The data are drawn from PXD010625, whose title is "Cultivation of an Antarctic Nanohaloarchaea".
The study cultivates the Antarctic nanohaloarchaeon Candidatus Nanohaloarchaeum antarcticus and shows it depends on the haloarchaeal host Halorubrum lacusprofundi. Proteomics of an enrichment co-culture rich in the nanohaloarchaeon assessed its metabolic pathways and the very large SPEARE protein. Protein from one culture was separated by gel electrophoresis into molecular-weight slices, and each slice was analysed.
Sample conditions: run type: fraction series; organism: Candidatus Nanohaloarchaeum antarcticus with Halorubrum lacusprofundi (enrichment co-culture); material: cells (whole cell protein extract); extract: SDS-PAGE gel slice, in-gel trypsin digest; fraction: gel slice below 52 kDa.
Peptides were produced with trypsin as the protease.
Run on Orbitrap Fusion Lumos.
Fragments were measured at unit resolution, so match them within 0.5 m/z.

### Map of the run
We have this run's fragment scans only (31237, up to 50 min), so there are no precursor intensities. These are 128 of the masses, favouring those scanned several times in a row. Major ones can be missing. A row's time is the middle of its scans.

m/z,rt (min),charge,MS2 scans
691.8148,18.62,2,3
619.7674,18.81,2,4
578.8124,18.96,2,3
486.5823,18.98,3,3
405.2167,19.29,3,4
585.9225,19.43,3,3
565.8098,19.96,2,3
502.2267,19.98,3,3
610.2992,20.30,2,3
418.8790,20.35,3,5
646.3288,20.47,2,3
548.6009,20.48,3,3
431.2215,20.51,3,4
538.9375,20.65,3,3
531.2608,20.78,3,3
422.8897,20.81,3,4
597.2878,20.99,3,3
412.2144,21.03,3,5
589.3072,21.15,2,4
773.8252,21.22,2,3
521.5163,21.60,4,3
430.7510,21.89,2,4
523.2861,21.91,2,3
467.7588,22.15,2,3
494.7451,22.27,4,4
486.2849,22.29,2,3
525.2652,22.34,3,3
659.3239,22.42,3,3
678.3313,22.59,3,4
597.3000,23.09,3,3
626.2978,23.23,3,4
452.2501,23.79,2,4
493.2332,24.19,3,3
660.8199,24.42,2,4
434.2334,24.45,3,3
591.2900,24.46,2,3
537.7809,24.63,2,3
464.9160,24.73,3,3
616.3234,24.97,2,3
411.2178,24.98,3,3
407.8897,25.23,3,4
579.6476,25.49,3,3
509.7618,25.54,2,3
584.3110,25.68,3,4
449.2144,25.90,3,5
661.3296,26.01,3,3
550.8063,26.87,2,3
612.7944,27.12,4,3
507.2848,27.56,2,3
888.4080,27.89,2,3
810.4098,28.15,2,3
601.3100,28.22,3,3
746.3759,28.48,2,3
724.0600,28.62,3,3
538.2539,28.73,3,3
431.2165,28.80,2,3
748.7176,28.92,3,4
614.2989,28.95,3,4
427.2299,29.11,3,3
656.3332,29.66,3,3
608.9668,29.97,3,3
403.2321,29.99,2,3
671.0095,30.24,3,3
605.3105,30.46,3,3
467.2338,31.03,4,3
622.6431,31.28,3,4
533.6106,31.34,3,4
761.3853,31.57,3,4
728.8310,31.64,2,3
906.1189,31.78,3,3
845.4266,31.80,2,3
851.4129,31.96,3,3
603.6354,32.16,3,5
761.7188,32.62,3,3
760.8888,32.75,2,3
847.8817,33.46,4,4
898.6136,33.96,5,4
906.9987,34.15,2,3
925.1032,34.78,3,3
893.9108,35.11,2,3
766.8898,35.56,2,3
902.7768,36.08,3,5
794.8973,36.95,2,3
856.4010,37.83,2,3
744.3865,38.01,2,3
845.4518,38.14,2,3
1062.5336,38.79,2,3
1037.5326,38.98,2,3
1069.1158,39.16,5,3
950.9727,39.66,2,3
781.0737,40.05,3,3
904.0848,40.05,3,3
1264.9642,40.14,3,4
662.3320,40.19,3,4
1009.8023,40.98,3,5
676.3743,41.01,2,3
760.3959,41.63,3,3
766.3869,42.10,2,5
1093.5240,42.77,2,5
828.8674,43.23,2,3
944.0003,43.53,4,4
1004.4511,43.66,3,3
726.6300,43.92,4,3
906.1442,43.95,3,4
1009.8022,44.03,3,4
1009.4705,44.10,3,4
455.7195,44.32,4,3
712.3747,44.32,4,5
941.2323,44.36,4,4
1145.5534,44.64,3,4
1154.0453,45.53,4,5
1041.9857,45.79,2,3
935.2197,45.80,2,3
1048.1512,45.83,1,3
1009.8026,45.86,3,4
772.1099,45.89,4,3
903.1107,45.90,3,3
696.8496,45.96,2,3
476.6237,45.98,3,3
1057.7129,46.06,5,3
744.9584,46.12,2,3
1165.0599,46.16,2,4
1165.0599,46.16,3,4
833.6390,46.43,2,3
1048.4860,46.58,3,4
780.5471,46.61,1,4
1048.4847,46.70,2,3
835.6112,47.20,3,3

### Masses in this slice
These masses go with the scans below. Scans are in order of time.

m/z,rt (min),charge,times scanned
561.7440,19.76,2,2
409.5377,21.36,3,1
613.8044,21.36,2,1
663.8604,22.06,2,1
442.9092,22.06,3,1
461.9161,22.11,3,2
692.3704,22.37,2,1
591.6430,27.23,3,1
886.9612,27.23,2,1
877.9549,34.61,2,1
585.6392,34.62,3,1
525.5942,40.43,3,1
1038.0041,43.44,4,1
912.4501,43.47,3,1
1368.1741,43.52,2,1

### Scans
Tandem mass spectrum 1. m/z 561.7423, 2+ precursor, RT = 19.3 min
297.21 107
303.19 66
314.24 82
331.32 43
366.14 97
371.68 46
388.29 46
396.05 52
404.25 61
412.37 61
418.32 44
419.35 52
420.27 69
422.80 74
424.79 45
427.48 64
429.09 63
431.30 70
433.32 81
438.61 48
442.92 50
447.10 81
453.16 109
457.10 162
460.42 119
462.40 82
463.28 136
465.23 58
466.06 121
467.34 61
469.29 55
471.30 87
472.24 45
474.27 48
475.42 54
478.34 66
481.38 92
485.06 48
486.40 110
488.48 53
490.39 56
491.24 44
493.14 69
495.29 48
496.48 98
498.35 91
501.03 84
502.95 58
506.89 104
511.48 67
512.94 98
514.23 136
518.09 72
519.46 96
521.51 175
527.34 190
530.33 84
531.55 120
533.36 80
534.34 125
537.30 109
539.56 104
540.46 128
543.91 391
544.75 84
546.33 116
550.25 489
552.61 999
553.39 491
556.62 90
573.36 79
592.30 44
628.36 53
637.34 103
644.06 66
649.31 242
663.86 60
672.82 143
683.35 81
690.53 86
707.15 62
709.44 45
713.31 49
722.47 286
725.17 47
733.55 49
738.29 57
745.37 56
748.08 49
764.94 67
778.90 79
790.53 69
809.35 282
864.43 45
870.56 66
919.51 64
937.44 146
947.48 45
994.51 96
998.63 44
Interpretation: QGQC[Carbamidomethyl]VSC[Carbamidomethyl]AGR, probability 0.99
Fragment ions:
* 297.21 = b3-NH3
* 303.19 = y3
* 314.24 = b3
* 457.10 = b4-NH3
* 463.28 = y4
* 474.27 = b4
* 550.25 = y5
* 552.61 = precursor-H2O++
* 573.36 = b5
* 649.31 = y6
* 809.35 = y7
* 937.44 = y8
* 994.51 = y9

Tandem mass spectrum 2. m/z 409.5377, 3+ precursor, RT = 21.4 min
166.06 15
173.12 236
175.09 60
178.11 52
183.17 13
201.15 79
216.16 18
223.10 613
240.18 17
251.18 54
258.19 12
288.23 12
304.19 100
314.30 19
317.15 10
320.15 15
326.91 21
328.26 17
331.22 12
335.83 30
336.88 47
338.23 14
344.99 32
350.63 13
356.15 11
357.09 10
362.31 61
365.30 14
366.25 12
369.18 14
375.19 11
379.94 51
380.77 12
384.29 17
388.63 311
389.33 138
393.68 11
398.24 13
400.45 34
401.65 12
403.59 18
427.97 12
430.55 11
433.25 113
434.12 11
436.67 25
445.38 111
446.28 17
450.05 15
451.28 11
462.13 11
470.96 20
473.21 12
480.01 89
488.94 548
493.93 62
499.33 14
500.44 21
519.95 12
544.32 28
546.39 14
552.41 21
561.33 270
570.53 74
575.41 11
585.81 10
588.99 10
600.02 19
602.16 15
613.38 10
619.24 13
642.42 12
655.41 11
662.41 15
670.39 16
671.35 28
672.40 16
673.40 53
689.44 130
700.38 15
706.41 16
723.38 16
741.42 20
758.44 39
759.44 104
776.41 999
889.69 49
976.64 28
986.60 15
Interpretation: SYSISQKEER, probability 0.99
Fragment ions:
* 175.09 = y1
* 223.10 = a2
* 251.18 = b2
* 304.19 = y2
* 388.63 = y6++
* 433.25 = y3
* 434.12 = y3 isotope
* 445.38 = y7++
* 480.01 = y8-H2O++
* 488.94 = y8++
* 544.32 = y4-NH3
* 561.33 = y4
* 570.53 = y9++
* 671.35 = y5-H2O
* 672.40 = y5-H2O isotope
* 689.44 = y5
* 758.44 = y6-H2O
* 759.44 = y6-NH3
* 776.41 = y6
* 976.64 = y8

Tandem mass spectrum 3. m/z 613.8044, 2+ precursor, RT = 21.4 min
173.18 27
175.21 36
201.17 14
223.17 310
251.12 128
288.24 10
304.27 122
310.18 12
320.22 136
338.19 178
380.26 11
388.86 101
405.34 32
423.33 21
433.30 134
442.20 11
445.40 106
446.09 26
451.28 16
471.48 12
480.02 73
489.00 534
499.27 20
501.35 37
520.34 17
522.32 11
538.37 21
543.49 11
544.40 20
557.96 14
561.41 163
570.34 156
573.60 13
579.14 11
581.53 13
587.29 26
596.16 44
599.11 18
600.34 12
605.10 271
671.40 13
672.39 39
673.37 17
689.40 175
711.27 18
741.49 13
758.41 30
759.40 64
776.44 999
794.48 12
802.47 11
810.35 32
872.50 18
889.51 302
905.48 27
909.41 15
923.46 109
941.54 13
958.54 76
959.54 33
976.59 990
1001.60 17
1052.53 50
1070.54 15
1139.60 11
The same neutral mass as scan 2, in a different charge state and at about the same time. Recurring here: that scan's y4, y5, y6, y6++, y7++, y8, y8++ and y9++.
Interpretation: SYSISQKEER, probability 0.99
Fragment ions:
* 175.21 = y1
* 223.17 = a2
* 251.12 = b2
* 304.27 = y2
* 320.22 = b3-H2O
* 338.19 = b3
* 388.86 = y6++
* 423.33 = a4
* 433.30 = y3 or b4-H2O
* 445.40 = y7++
* 489.00 = y8++
* 538.37 = b5
* 544.40 = y4-NH3
* 561.41 = y4
* 570.34 = y9++
* 605.10 = precursor-H2O++
* 672.39 = y5-NH3
* 673.37 = y5-NH3 isotope
* 689.40 = y5
* 758.41 = y6-H2O
* 759.40 = y6-NH3
* 776.44 = y6
* 794.48 = b7
* 889.51 = y7
* 905.48 = b8-H2O
* 923.46 = b8
* 958.54 = y8-H2O
* 976.59 = y8
* 1052.53 = b9

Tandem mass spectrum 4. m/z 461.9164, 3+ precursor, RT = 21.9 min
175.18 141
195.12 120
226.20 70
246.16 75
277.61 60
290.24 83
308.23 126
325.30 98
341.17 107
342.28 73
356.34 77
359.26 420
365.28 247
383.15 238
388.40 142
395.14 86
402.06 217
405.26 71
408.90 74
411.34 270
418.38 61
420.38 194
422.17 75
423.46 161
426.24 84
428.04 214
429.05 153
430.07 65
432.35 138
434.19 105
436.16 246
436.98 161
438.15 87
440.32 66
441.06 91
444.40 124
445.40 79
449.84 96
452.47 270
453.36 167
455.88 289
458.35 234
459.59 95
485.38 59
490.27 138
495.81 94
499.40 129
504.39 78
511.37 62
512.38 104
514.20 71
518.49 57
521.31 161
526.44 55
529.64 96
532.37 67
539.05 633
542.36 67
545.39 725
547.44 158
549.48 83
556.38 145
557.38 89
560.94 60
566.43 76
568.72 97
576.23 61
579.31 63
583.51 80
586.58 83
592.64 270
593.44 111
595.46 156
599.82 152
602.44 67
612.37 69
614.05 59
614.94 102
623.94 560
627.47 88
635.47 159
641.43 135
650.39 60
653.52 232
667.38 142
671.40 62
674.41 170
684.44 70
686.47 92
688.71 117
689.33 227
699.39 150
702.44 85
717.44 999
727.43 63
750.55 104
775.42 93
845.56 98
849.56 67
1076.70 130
Interpretation: HGISGSKD[Carbamidomethyl]SVLAR, probability 0.90
Fragment ions:
* 175.18 = y1
* 195.12 = b2
* 246.16 = y2
* 290.24 = b3-H2O
* 308.23 = b3
* 359.26 = y3
* 420.38 = b8++
* 423.46 = y7++
* 440.32 = y4-H2O
* 458.35 = y4
* 521.31 = b6-H2O
* 539.05 = y10++
* 545.39 = y5
* 595.46 = y11++
* 623.94 = y12++
* 650.39 = b7-NH3
* 667.38 = b7
* 717.44 = y6
* 845.56 = y7
* 1076.70 = y10

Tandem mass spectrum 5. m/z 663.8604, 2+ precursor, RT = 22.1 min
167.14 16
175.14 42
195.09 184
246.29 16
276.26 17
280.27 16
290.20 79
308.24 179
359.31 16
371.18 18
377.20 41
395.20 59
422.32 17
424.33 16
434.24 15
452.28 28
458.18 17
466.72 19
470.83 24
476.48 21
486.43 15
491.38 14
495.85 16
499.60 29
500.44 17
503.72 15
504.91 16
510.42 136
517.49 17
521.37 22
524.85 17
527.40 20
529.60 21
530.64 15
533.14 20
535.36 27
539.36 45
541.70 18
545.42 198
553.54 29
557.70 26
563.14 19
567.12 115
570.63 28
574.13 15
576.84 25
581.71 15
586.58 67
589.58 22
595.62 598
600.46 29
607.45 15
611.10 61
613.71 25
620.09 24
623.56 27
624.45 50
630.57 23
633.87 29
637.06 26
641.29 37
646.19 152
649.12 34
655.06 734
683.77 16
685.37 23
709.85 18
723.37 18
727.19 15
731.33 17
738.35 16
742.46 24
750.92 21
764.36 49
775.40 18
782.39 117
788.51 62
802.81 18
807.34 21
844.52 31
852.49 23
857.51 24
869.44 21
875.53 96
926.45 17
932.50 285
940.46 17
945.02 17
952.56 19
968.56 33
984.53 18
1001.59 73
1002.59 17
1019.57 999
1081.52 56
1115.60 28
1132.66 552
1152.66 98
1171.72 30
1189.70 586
Against scan 4, this peptide measures about 57.02 Da lighter. Shared peaks include scan 4's b2, b3, y1 and y5. Shifted by that mass, divided by the ion's charge: scan 4's y7 to 788.51, y10 to 1019.57, y10++ to 510.42, y11++ to 567.12, y12++ to 595.62.
Interpretation: HGISGSKDSVLAR, probability 0.99
Fragment ions:
* 175.14 = y1
* 195.09 = b2
* 290.20 = b3-H2O
* 308.24 = b3
* 377.20 = b4-H2O
* 395.20 = b4
* 452.28 = b5
* 510.42 = y10++
* 521.37 = b6-H2O
* 539.36 = b6
* 545.42 = y5
* 567.12 = y11++
* 595.62 = y12++
* 655.06 = precursor-H2O++
* 764.36 = b8-H2O
* 782.39 = b8
* 788.51 = y7
* 852.49 = b9-NH3
* 857.51 = y8-H2O
* 869.44 = b9
* 875.53 = y8
* 932.50 = y9
* 968.56 = b10
* 1001.59 = y10-H2O
* 1019.57 = y10
* 1081.52 = b11
* 1115.60 = y11-NH3
* 1132.66 = y11
* 1152.66 = b12
* 1171.72 = y12-H2O
* 1189.70 = y12

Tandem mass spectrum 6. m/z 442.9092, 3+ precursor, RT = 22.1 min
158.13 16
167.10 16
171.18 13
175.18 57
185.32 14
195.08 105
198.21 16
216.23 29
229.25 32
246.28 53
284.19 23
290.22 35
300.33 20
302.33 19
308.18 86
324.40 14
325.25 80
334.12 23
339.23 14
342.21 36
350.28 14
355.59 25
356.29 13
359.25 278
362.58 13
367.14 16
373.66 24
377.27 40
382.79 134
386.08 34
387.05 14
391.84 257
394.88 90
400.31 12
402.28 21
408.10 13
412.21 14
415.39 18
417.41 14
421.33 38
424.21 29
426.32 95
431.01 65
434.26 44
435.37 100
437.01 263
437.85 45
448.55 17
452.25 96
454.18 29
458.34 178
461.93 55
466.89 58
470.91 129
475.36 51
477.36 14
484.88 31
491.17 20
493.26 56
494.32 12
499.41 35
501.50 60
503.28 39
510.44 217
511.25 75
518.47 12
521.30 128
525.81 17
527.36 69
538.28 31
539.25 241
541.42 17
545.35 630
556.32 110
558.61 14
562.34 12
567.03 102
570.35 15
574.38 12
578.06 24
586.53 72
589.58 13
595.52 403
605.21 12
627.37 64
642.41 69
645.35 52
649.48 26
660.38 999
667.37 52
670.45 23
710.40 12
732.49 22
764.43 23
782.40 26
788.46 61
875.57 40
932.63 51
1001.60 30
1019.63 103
Same neutral mass as scan 5, in a different charge state and at about the same time. Shared peaks include scan 5's y5, y7, y8, y9, y10, y10++, y11++ and y12++.
Interpretation: HGISGSKDSVLAR, probability 0.99
Fragment ions:
* 175.18 = y1
* 195.08 = b2
* 246.28 = y2
* 290.22 = b3-H2O
* 308.18 = b3
* 342.21 = y3-NH3
* 359.25 = y3
* 377.27 = b4-H2O
* 382.79 = b8-H2O++
* 391.84 = b8++
* 394.88 = y7++
* 426.32 = b9-H2O++
* 434.26 = b5-H2O
* 435.37 = b9++
* 437.01 = precursor-H2O+++
* 452.25 = b5
* 458.34 = y4
* 466.89 = y9++
* 484.88 = b10++
* 510.44 = y10++
* 521.30 = b6-H2O
* 527.36 = y5-H2O
* 539.25 = b6
* 545.35 = y5
* 567.03 = y11++
* 595.52 = y12++
* 642.41 = y6-H2O
* 660.38 = y6
* 667.37 = b7
* 782.40 = b8
* 788.46 = y7
* 875.57 = y8
* 932.63 = y9
* 1001.60 = y10-H2O
* 1019.63 = y10

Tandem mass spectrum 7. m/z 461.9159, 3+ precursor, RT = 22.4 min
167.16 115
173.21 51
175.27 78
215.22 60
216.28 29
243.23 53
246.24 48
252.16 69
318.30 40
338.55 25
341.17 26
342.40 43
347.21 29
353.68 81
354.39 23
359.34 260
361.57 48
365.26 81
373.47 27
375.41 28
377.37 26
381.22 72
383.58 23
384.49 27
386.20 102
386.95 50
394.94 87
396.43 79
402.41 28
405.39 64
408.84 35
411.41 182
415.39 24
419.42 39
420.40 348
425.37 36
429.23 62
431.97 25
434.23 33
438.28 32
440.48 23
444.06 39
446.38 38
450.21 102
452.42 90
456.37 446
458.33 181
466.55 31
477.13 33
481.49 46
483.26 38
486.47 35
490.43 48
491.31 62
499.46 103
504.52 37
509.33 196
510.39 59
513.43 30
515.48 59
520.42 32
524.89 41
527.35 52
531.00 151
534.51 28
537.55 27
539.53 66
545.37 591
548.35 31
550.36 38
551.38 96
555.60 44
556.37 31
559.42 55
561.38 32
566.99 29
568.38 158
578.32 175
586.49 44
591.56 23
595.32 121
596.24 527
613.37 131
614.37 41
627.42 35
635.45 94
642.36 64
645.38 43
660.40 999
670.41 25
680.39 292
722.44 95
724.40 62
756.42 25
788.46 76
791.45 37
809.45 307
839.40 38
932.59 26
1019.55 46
Same precursor as scan 4 and at about the same time. A modification may sit on another residue here, which would move the fragments between the two sites. Shared peaks include that scan's b8++, y1, y2, y3, y4 and y5.
Interpretation: [Carbamidomethyl]-HGISGSKDSVLAR, probability 0.65 / H[Carbamidomethyl]GISGSKDSVLAR, probability 0.25
These differ only in where the modification sits.
Fragment ions (first sequence):
* 167.16 = a1
* 175.27 = y1
* 246.24 = y2
* 252.16 = b2
* 353.68 = b7-H2O++
* 359.34 = y3
* 365.26 = b3
* 386.20 = y7-NH3++ or y7-H2O++
* 394.94 = y7++
* 411.41 = b8-H2O++
* 420.40 = b8++
* 452.42 = b4
* 456.37 = precursor-H2O+++
* 458.33 = y4
* 509.33 = b5
* 545.37 = y5
* 578.32 = b6-H2O
* 595.32 = y12++
* 596.24 = b6
* 660.40 = y6
* 724.40 = b7
* 788.46 = y7
* 839.40 = b8
* 932.59 = y9
* 1019.55 = y10

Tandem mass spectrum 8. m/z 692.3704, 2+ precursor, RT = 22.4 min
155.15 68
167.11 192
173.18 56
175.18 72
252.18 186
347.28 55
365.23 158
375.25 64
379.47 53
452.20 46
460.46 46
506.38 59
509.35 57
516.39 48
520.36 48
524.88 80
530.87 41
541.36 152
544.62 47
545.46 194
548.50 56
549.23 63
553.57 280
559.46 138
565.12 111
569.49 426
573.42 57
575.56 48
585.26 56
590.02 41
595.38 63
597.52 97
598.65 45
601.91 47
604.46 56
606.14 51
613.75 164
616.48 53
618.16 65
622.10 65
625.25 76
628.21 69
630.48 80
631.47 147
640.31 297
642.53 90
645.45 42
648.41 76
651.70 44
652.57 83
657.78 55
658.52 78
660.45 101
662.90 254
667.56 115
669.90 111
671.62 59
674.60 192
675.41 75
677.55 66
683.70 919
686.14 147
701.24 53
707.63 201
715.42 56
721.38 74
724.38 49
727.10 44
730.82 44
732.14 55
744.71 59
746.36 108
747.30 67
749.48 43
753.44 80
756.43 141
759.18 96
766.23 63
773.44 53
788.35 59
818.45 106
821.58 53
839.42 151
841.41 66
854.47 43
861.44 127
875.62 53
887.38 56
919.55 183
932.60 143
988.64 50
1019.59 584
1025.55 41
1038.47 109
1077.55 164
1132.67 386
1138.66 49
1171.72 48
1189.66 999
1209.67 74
Against scan 5, this peptide measures about 57.02 Da heavier. Shared peaks include scan 5's y1, y5, y8, y9, y10, y11, y12 and y12++. Shifted by that mass: scan 5's b2 to 252.18, b3 to 365.23, b4 to 452.20, b5 to 509.35, b8 to 839.42.
Interpretation: H[Carbamidomethyl]GISGSKDSVLAR, probability 0.70 / [Carbamidomethyl]-HGISGSKDSVLAR, probability 0.20
These differ only in where the modification sits.
Fragment ions (first sequence):
* 167.11 = a1
* 175.18 = y1
* 252.18 = b2
* 347.28 = b3-H2O
* 365.23 = b3
* 452.20 = b4
* 509.35 = b5
* 545.46 = y5
* 595.38 = y12++
* 660.45 = y6
* 683.70 = precursor-H2O++
* 724.38 = b7
* 839.42 = b8
* 875.62 = y8
* 932.60 = y9
* 1019.59 = y10
* 1025.55 = b10
* 1132.67 = y11
* 1138.66 = b11
* 1171.72 = y12-H2O
* 1189.66 = y12
* 1209.67 = b12

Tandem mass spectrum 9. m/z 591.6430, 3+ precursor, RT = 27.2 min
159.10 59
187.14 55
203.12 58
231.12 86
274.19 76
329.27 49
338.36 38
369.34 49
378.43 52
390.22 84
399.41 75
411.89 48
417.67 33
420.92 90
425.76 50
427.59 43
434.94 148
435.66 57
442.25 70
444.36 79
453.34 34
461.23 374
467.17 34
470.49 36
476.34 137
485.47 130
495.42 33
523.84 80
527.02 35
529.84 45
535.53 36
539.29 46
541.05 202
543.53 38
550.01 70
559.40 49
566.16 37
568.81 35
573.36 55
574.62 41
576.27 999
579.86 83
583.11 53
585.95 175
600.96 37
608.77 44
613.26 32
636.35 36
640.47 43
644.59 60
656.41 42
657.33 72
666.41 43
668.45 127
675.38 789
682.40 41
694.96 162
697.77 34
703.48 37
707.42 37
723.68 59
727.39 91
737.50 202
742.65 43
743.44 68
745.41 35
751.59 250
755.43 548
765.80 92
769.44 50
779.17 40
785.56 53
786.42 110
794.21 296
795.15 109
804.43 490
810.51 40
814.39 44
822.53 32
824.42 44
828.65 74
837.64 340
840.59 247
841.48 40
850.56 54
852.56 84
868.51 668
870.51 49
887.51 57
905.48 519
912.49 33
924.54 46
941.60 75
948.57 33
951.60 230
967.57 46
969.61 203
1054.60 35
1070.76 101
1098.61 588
Interpretation: VSVRPESITEVDANTR, probability 0.99
Fragment ions:
* 159.10 = a2
* 187.14 = b2
* 231.12 = y4++
* 390.22 = y3
* 434.94 = b8++
* 442.25 = b4
* 453.34 = y8++
* 461.23 = y4
* 476.34 = b9-H2O++
* 485.47 = b9++
* 539.29 = b5
* 541.05 = b10-H2O++
* 576.27 = y5
* 585.95 = precursor-H2O+++
* 666.41 = y12++
* 668.45 = b6
* 675.38 = y6
* 727.39 = a7
* 737.50 = b7-H2O
* 755.43 = b7
* 786.42 = y7-H2O
* 794.21 = y14++
* 804.43 = y7
* 837.64 = y15++
* 868.51 = b8
* 905.48 = y8
* 951.60 = b9-H2O
* 969.61 = b9
* 1098.61 = b10

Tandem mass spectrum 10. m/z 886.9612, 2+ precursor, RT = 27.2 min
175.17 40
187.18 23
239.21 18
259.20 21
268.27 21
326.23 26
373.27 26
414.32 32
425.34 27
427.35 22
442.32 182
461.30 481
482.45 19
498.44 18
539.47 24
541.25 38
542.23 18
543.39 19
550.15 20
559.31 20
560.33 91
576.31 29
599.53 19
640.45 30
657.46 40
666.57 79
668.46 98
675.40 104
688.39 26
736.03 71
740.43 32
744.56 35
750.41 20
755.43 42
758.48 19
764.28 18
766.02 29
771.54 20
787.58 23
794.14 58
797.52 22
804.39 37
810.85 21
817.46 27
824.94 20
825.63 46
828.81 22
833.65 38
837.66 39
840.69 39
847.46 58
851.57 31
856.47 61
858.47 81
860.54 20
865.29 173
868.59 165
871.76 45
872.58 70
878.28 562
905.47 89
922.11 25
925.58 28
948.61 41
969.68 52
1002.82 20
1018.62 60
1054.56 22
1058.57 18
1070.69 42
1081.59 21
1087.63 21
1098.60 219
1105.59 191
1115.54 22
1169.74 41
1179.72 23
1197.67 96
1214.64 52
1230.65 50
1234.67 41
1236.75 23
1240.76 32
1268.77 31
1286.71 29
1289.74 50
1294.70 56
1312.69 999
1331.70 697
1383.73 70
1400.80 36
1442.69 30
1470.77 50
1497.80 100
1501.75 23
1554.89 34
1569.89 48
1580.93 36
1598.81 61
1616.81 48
The same neutral mass as scan 9, in a different charge state and at about the same time. Shared peaks include that scan's b8, b9, b10, y4, y5, y6, y7 and y8.
Interpretation: VSVRPESITEVDANTR, probability 0.99
Fragment ions:
* 175.17 = y1
* 187.18 = b2
* 259.20 = y2-NH3
* 268.27 = b3-H2O
* 373.27 = y3-NH3
* 414.32 = a4
* 425.34 = b4-NH3
* 442.32 = b4
* 461.30 = y4
* 539.47 = b5
* 559.31 = y5-NH3
* 576.31 = y5
* 640.45 = a6
* 668.46 = b6
* 675.40 = y6
* 744.56 = y13++
* 755.43 = b7
* 804.39 = y7
* 851.57 = b8-NH3
* 868.59 = b8
* 878.28 = precursor-H2O++
* 905.47 = y8
* 969.68 = b9
* 1018.62 = y9
* 1081.59 = b10-NH3
* 1087.63 = y10-H2O
* 1098.60 = b10
* 1105.59 = y10
* 1169.74 = a11
* 1179.72 = b11-H2O
* 1197.67 = b11
* 1234.67 = y11
* 1294.70 = b12-H2O
* 1312.69 = b12
* 1331.70 = y12
* 1383.73 = b13
* 1470.77 = y13-NH3
* 1497.80 = b14
* 1569.89 = y14-NH3
* 1580.93 = b15-H2O
* 1598.81 = b15

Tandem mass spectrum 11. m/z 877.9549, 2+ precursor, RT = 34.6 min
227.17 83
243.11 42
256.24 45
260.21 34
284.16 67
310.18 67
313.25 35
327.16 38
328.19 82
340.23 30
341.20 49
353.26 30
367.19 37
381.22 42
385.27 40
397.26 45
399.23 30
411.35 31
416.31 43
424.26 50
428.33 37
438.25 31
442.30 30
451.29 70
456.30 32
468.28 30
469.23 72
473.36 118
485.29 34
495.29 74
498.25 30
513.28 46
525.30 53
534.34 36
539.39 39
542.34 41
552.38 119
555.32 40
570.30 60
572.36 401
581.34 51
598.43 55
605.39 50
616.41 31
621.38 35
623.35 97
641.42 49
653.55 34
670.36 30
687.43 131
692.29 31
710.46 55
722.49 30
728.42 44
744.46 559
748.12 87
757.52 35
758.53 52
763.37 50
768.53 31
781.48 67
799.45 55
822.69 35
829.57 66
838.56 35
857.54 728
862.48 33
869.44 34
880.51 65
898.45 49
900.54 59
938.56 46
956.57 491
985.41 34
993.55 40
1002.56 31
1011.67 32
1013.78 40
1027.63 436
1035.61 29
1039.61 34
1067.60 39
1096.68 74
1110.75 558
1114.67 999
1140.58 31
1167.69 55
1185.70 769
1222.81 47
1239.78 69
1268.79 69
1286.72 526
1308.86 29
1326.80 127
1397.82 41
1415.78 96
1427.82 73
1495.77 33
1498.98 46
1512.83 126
Interpretation: GAGGPETASAVLGDVGRLQ, probability 0.99
Fragment ions:
* 243.11 = b4
* 260.21 = y2
* 340.23 = b5
* 399.23 = y3-NH3
* 416.31 = y3
* 451.29 = b6-H2O
* 456.30 = y4-NH3
* 469.23 = b6
* 473.36 = y4
* 542.34 = a7
* 552.38 = b7-H2O
* 555.32 = y5-NH3
* 570.30 = b7
* 572.36 = y5
* 623.35 = b8-H2O
* 641.42 = b8
* 670.36 = y6-NH3
* 687.43 = y6
* 728.42 = b9
* 744.46 = y7
* 748.12 = y15-H2O++
* 781.48 = b10-H2O
* 799.45 = b10
* 857.54 = y8
* 880.51 = b11-H2O
* 898.45 = b11
* 938.56 = y9-H2O
* 956.57 = y9
* 993.55 = b12-H2O
* 1011.67 = b12
* 1027.63 = y10
* 1096.68 = y11-H2O
* 1114.67 = y11
* 1167.69 = y12-H2O
* 1185.70 = y12
* 1268.79 = y13-H2O
* 1286.72 = y13
* 1397.82 = y14-H2O
* 1415.78 = y14
* 1512.83 = y15

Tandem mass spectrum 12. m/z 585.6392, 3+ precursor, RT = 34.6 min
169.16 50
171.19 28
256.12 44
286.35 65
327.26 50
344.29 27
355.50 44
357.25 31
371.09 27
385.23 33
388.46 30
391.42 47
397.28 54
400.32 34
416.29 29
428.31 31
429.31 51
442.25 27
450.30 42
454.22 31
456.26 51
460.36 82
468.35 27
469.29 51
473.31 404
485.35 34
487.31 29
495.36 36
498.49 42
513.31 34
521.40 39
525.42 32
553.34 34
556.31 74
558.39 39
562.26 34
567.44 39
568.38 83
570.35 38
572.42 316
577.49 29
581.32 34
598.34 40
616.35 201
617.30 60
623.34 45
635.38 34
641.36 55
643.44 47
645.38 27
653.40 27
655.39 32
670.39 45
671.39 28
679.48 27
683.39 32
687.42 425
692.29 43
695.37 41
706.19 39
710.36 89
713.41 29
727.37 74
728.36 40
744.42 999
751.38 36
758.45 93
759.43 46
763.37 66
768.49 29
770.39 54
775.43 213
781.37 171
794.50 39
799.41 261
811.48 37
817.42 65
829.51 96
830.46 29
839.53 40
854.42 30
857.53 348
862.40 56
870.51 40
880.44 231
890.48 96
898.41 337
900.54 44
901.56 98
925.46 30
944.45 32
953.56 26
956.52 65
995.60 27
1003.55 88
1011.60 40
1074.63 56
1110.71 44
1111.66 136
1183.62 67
The same neutral mass as scan 11, at another charge and at about the same time. Shared peaks include that scan's b12, y3, y4, y5, y6, y7, y8 and y9.
Interpretation: GAGGPETASAVLGDVGRLQ, probability 0.99
Fragment ions:
* 416.29 = y3
* 456.26 = y4-NH3
* 469.29 = b6
* 473.31 = y4
* 570.35 = b7
* 572.42 = y5
* 623.34 = b8-H2O
* 641.36 = b8
* 687.42 = y6
* 710.36 = b9-H2O
* 727.37 = y7-NH3
* 744.42 = y7
* 781.37 = b10-H2O
* 799.41 = b10
* 839.53 = y8-H2O
* 857.53 = y8
* 880.44 = b11-H2O
* 898.41 = b11
* 956.52 = y9
* 1011.60 = b12
* 1183.62 = b14

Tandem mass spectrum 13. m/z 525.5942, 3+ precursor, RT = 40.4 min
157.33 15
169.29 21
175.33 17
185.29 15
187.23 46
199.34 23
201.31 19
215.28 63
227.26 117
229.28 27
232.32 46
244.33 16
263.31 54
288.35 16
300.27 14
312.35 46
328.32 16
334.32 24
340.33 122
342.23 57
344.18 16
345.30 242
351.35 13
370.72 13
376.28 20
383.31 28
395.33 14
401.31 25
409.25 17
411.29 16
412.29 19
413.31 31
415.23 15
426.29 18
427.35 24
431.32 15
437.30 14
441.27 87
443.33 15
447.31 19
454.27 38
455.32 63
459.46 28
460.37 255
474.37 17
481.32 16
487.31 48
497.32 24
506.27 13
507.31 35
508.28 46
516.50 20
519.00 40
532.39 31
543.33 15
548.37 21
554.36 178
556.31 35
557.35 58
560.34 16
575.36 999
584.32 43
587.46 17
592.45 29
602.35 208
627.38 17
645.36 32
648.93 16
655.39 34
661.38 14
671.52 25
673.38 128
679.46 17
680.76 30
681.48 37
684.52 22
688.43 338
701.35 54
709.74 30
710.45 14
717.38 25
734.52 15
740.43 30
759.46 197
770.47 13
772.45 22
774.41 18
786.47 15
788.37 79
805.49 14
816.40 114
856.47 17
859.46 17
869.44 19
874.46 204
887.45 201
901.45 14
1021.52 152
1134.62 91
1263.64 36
Interpretation: VDPEIFDALDDLGR, probability 0.99
Fragment ions:
* 187.23 = a2
* 232.32 = y2
* 312.35 = b3
* 345.30 = y3
* 441.27 = b4
* 460.37 = y4
* 554.36 = b5
* 557.35 = y5-H2O
* 575.36 = y5
* 673.38 = a6
* 688.43 = y6
* 759.46 = y7
* 816.40 = b7
* 874.46 = y8
* 887.45 = b8
* 1021.52 = y9
* 1134.62 = y10
* 1263.64 = y11

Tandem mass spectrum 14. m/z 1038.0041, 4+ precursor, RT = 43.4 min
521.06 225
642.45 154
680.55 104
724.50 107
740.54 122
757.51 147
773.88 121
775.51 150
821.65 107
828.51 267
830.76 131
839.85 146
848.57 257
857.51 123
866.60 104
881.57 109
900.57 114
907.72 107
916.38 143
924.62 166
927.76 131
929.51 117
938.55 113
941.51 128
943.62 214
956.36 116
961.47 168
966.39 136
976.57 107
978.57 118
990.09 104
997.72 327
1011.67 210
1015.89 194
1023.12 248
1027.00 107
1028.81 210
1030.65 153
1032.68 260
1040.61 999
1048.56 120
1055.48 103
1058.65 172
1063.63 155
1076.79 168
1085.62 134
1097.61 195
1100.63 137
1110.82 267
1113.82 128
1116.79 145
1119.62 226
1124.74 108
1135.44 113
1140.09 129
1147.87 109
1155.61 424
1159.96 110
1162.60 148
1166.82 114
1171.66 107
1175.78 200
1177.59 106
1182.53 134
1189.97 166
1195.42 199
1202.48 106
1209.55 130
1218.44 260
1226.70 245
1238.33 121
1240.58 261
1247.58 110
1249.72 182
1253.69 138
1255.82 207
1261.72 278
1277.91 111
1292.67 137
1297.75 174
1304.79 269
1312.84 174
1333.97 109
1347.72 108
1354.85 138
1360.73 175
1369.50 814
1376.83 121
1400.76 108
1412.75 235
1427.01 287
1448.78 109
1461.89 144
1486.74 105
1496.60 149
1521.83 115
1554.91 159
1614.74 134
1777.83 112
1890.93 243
Interpretation: AELSDHEFTSDTDTEVIPHLIEEELAADPDADLLAAVR with an M+1 precursor, probability 0.99
Fragment ions:
* 642.45 = y6
* 757.51 = y7
* 775.51 = b14++
* 828.51 = y8
* 839.85 = b15++
* 929.51 = b8
* 943.62 = y9
* 1040.61 = y10
* 1119.62 = b20++
* 1155.61 = y11
* 1226.70 = y12
* 1240.58 = b22++
* 1297.75 = y13
* 1369.50 = b24++
* 1461.89 = b26++
* 1521.83 = y15-H2O
* 1554.91 = b28++
* 1777.83 = b16
* 1890.93 = b17

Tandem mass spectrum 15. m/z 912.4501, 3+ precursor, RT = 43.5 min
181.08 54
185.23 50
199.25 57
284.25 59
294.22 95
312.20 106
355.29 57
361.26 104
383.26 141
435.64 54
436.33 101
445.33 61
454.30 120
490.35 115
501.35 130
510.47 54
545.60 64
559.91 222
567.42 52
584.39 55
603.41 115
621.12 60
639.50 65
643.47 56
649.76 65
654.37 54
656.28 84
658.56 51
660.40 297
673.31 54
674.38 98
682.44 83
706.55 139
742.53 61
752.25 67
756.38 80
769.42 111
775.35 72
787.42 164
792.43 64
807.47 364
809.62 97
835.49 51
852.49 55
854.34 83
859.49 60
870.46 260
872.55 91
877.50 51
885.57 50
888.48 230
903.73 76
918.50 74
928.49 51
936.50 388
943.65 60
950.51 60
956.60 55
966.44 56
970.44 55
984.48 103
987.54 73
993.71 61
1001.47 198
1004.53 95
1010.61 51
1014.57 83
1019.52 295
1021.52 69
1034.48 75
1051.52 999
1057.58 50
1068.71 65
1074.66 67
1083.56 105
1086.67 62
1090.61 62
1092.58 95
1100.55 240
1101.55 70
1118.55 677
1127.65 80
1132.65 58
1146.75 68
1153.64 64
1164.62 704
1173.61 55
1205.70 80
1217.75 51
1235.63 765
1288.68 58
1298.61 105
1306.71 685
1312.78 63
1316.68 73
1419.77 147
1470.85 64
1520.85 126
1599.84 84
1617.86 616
Interpretation: NPNC[Carbamidomethyl]STITMVPTLAAIDEFGLESVR, probability 0.99
Fragment ions:
* 361.26 = y3
* 490.35 = y4
* 559.91 = b10++
* 603.41 = y5
* 643.47 = y6-NH3
* 656.28 = b6-H2O
* 660.40 = y6
* 674.38 = b6
* 706.55 = b13-H2O++
* 769.42 = b7-H2O
* 787.42 = b7
* 807.47 = y7
* 809.62 = y15++
* 870.46 = b8-H2O
* 888.48 = b8
* 918.50 = y8-H2O
* 936.50 = y8
* 1001.47 = b9-H2O
* 1019.52 = b9
* 1034.48 = y9-NH3
* 1051.52 = y9
* 1100.55 = b10-H2O
* 1118.55 = b10
* 1164.62 = y10
* 1205.70 = y22++
* 1217.75 = y11-H2O
* 1235.63 = y11
* 1298.61 = b12-H2O
* 1306.71 = y12
* 1316.68 = b12
* 1419.77 = y13
* 1520.85 = y14
* 1599.84 = y15-H2O
* 1617.86 = y15

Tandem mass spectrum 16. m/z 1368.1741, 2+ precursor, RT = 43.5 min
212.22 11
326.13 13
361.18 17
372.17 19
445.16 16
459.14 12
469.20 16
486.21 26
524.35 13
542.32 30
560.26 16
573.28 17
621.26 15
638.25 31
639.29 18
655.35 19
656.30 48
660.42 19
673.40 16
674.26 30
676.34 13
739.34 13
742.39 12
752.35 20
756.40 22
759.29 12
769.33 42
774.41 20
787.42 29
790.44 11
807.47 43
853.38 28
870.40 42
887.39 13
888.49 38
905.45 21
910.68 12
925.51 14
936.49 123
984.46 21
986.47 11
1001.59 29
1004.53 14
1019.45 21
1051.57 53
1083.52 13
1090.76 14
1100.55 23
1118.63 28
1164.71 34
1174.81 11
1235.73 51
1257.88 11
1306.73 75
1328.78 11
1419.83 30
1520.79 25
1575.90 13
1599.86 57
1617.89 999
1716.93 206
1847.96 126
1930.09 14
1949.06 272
The same neutral mass as scan 15, at another charge and at about the same time. The peaks in common include that scan's y8, y9, y10, y11, y12, y13, y14 and y15.
Interpretation: NPNC[Carbamidomethyl]STITMVPTLAAIDEFGLESVR, probability 0.99
Fragment ions:
* 469.20 = b4-NH3
* 486.21 = b4
* 573.28 = b5
* 656.30 = b6-H2O
* 660.42 = y6
* 674.26 = b6
* 769.33 = b7-H2O
* 787.42 = b7
* 807.47 = y7
* 870.40 = b8-H2O
* 888.49 = b8
* 936.49 = y8
* 1001.59 = b9-H2O
* 1019.45 = b9
* 1051.57 = y9
* 1100.55 = b10-H2O
* 1118.63 = b10
* 1164.71 = y10
* 1235.73 = y11
* 1306.73 = y12
* 1419.83 = y13
* 1520.79 = y14
* 1599.86 = y15-H2O
* 1617.89 = y15
* 1716.93 = y16
* 1847.96 = y17
* 1949.06 = y18

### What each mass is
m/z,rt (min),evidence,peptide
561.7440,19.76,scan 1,QGQC[Carbamidomethyl]VSC[Carbamidomethyl]AGR
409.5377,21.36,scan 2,SYSISQKEER
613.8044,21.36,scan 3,SYSISQKEER
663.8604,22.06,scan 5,HGISGSKDSVLAR
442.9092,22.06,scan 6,HGISGSKDSVLAR
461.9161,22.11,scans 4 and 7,HGISGSKD[Carbamidomethyl]SVLAR
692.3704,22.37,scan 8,H[Carbamidomethyl]GISGSKDSVLAR (site uncertain)
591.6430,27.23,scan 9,VSVRPESITEVDANTR
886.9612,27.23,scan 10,VSVRPESITEVDANTR
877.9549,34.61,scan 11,GAGGPETASAVLGDVGRLQ
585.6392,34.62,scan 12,GAGGPETASAVLGDVGRLQ
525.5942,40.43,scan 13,VDPEIFDALDDLGR
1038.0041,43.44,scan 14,AELSDHEFTSDTDTEVIPHLIEEELAADPDADLLAAVR with an M+1 precursor
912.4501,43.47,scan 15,NPNC[Carbamidomethyl]STITMVPTLAAIDEFGLESVR
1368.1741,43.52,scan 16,NPNC[Carbamidomethyl]STITMVPTLAAIDEFGLESVR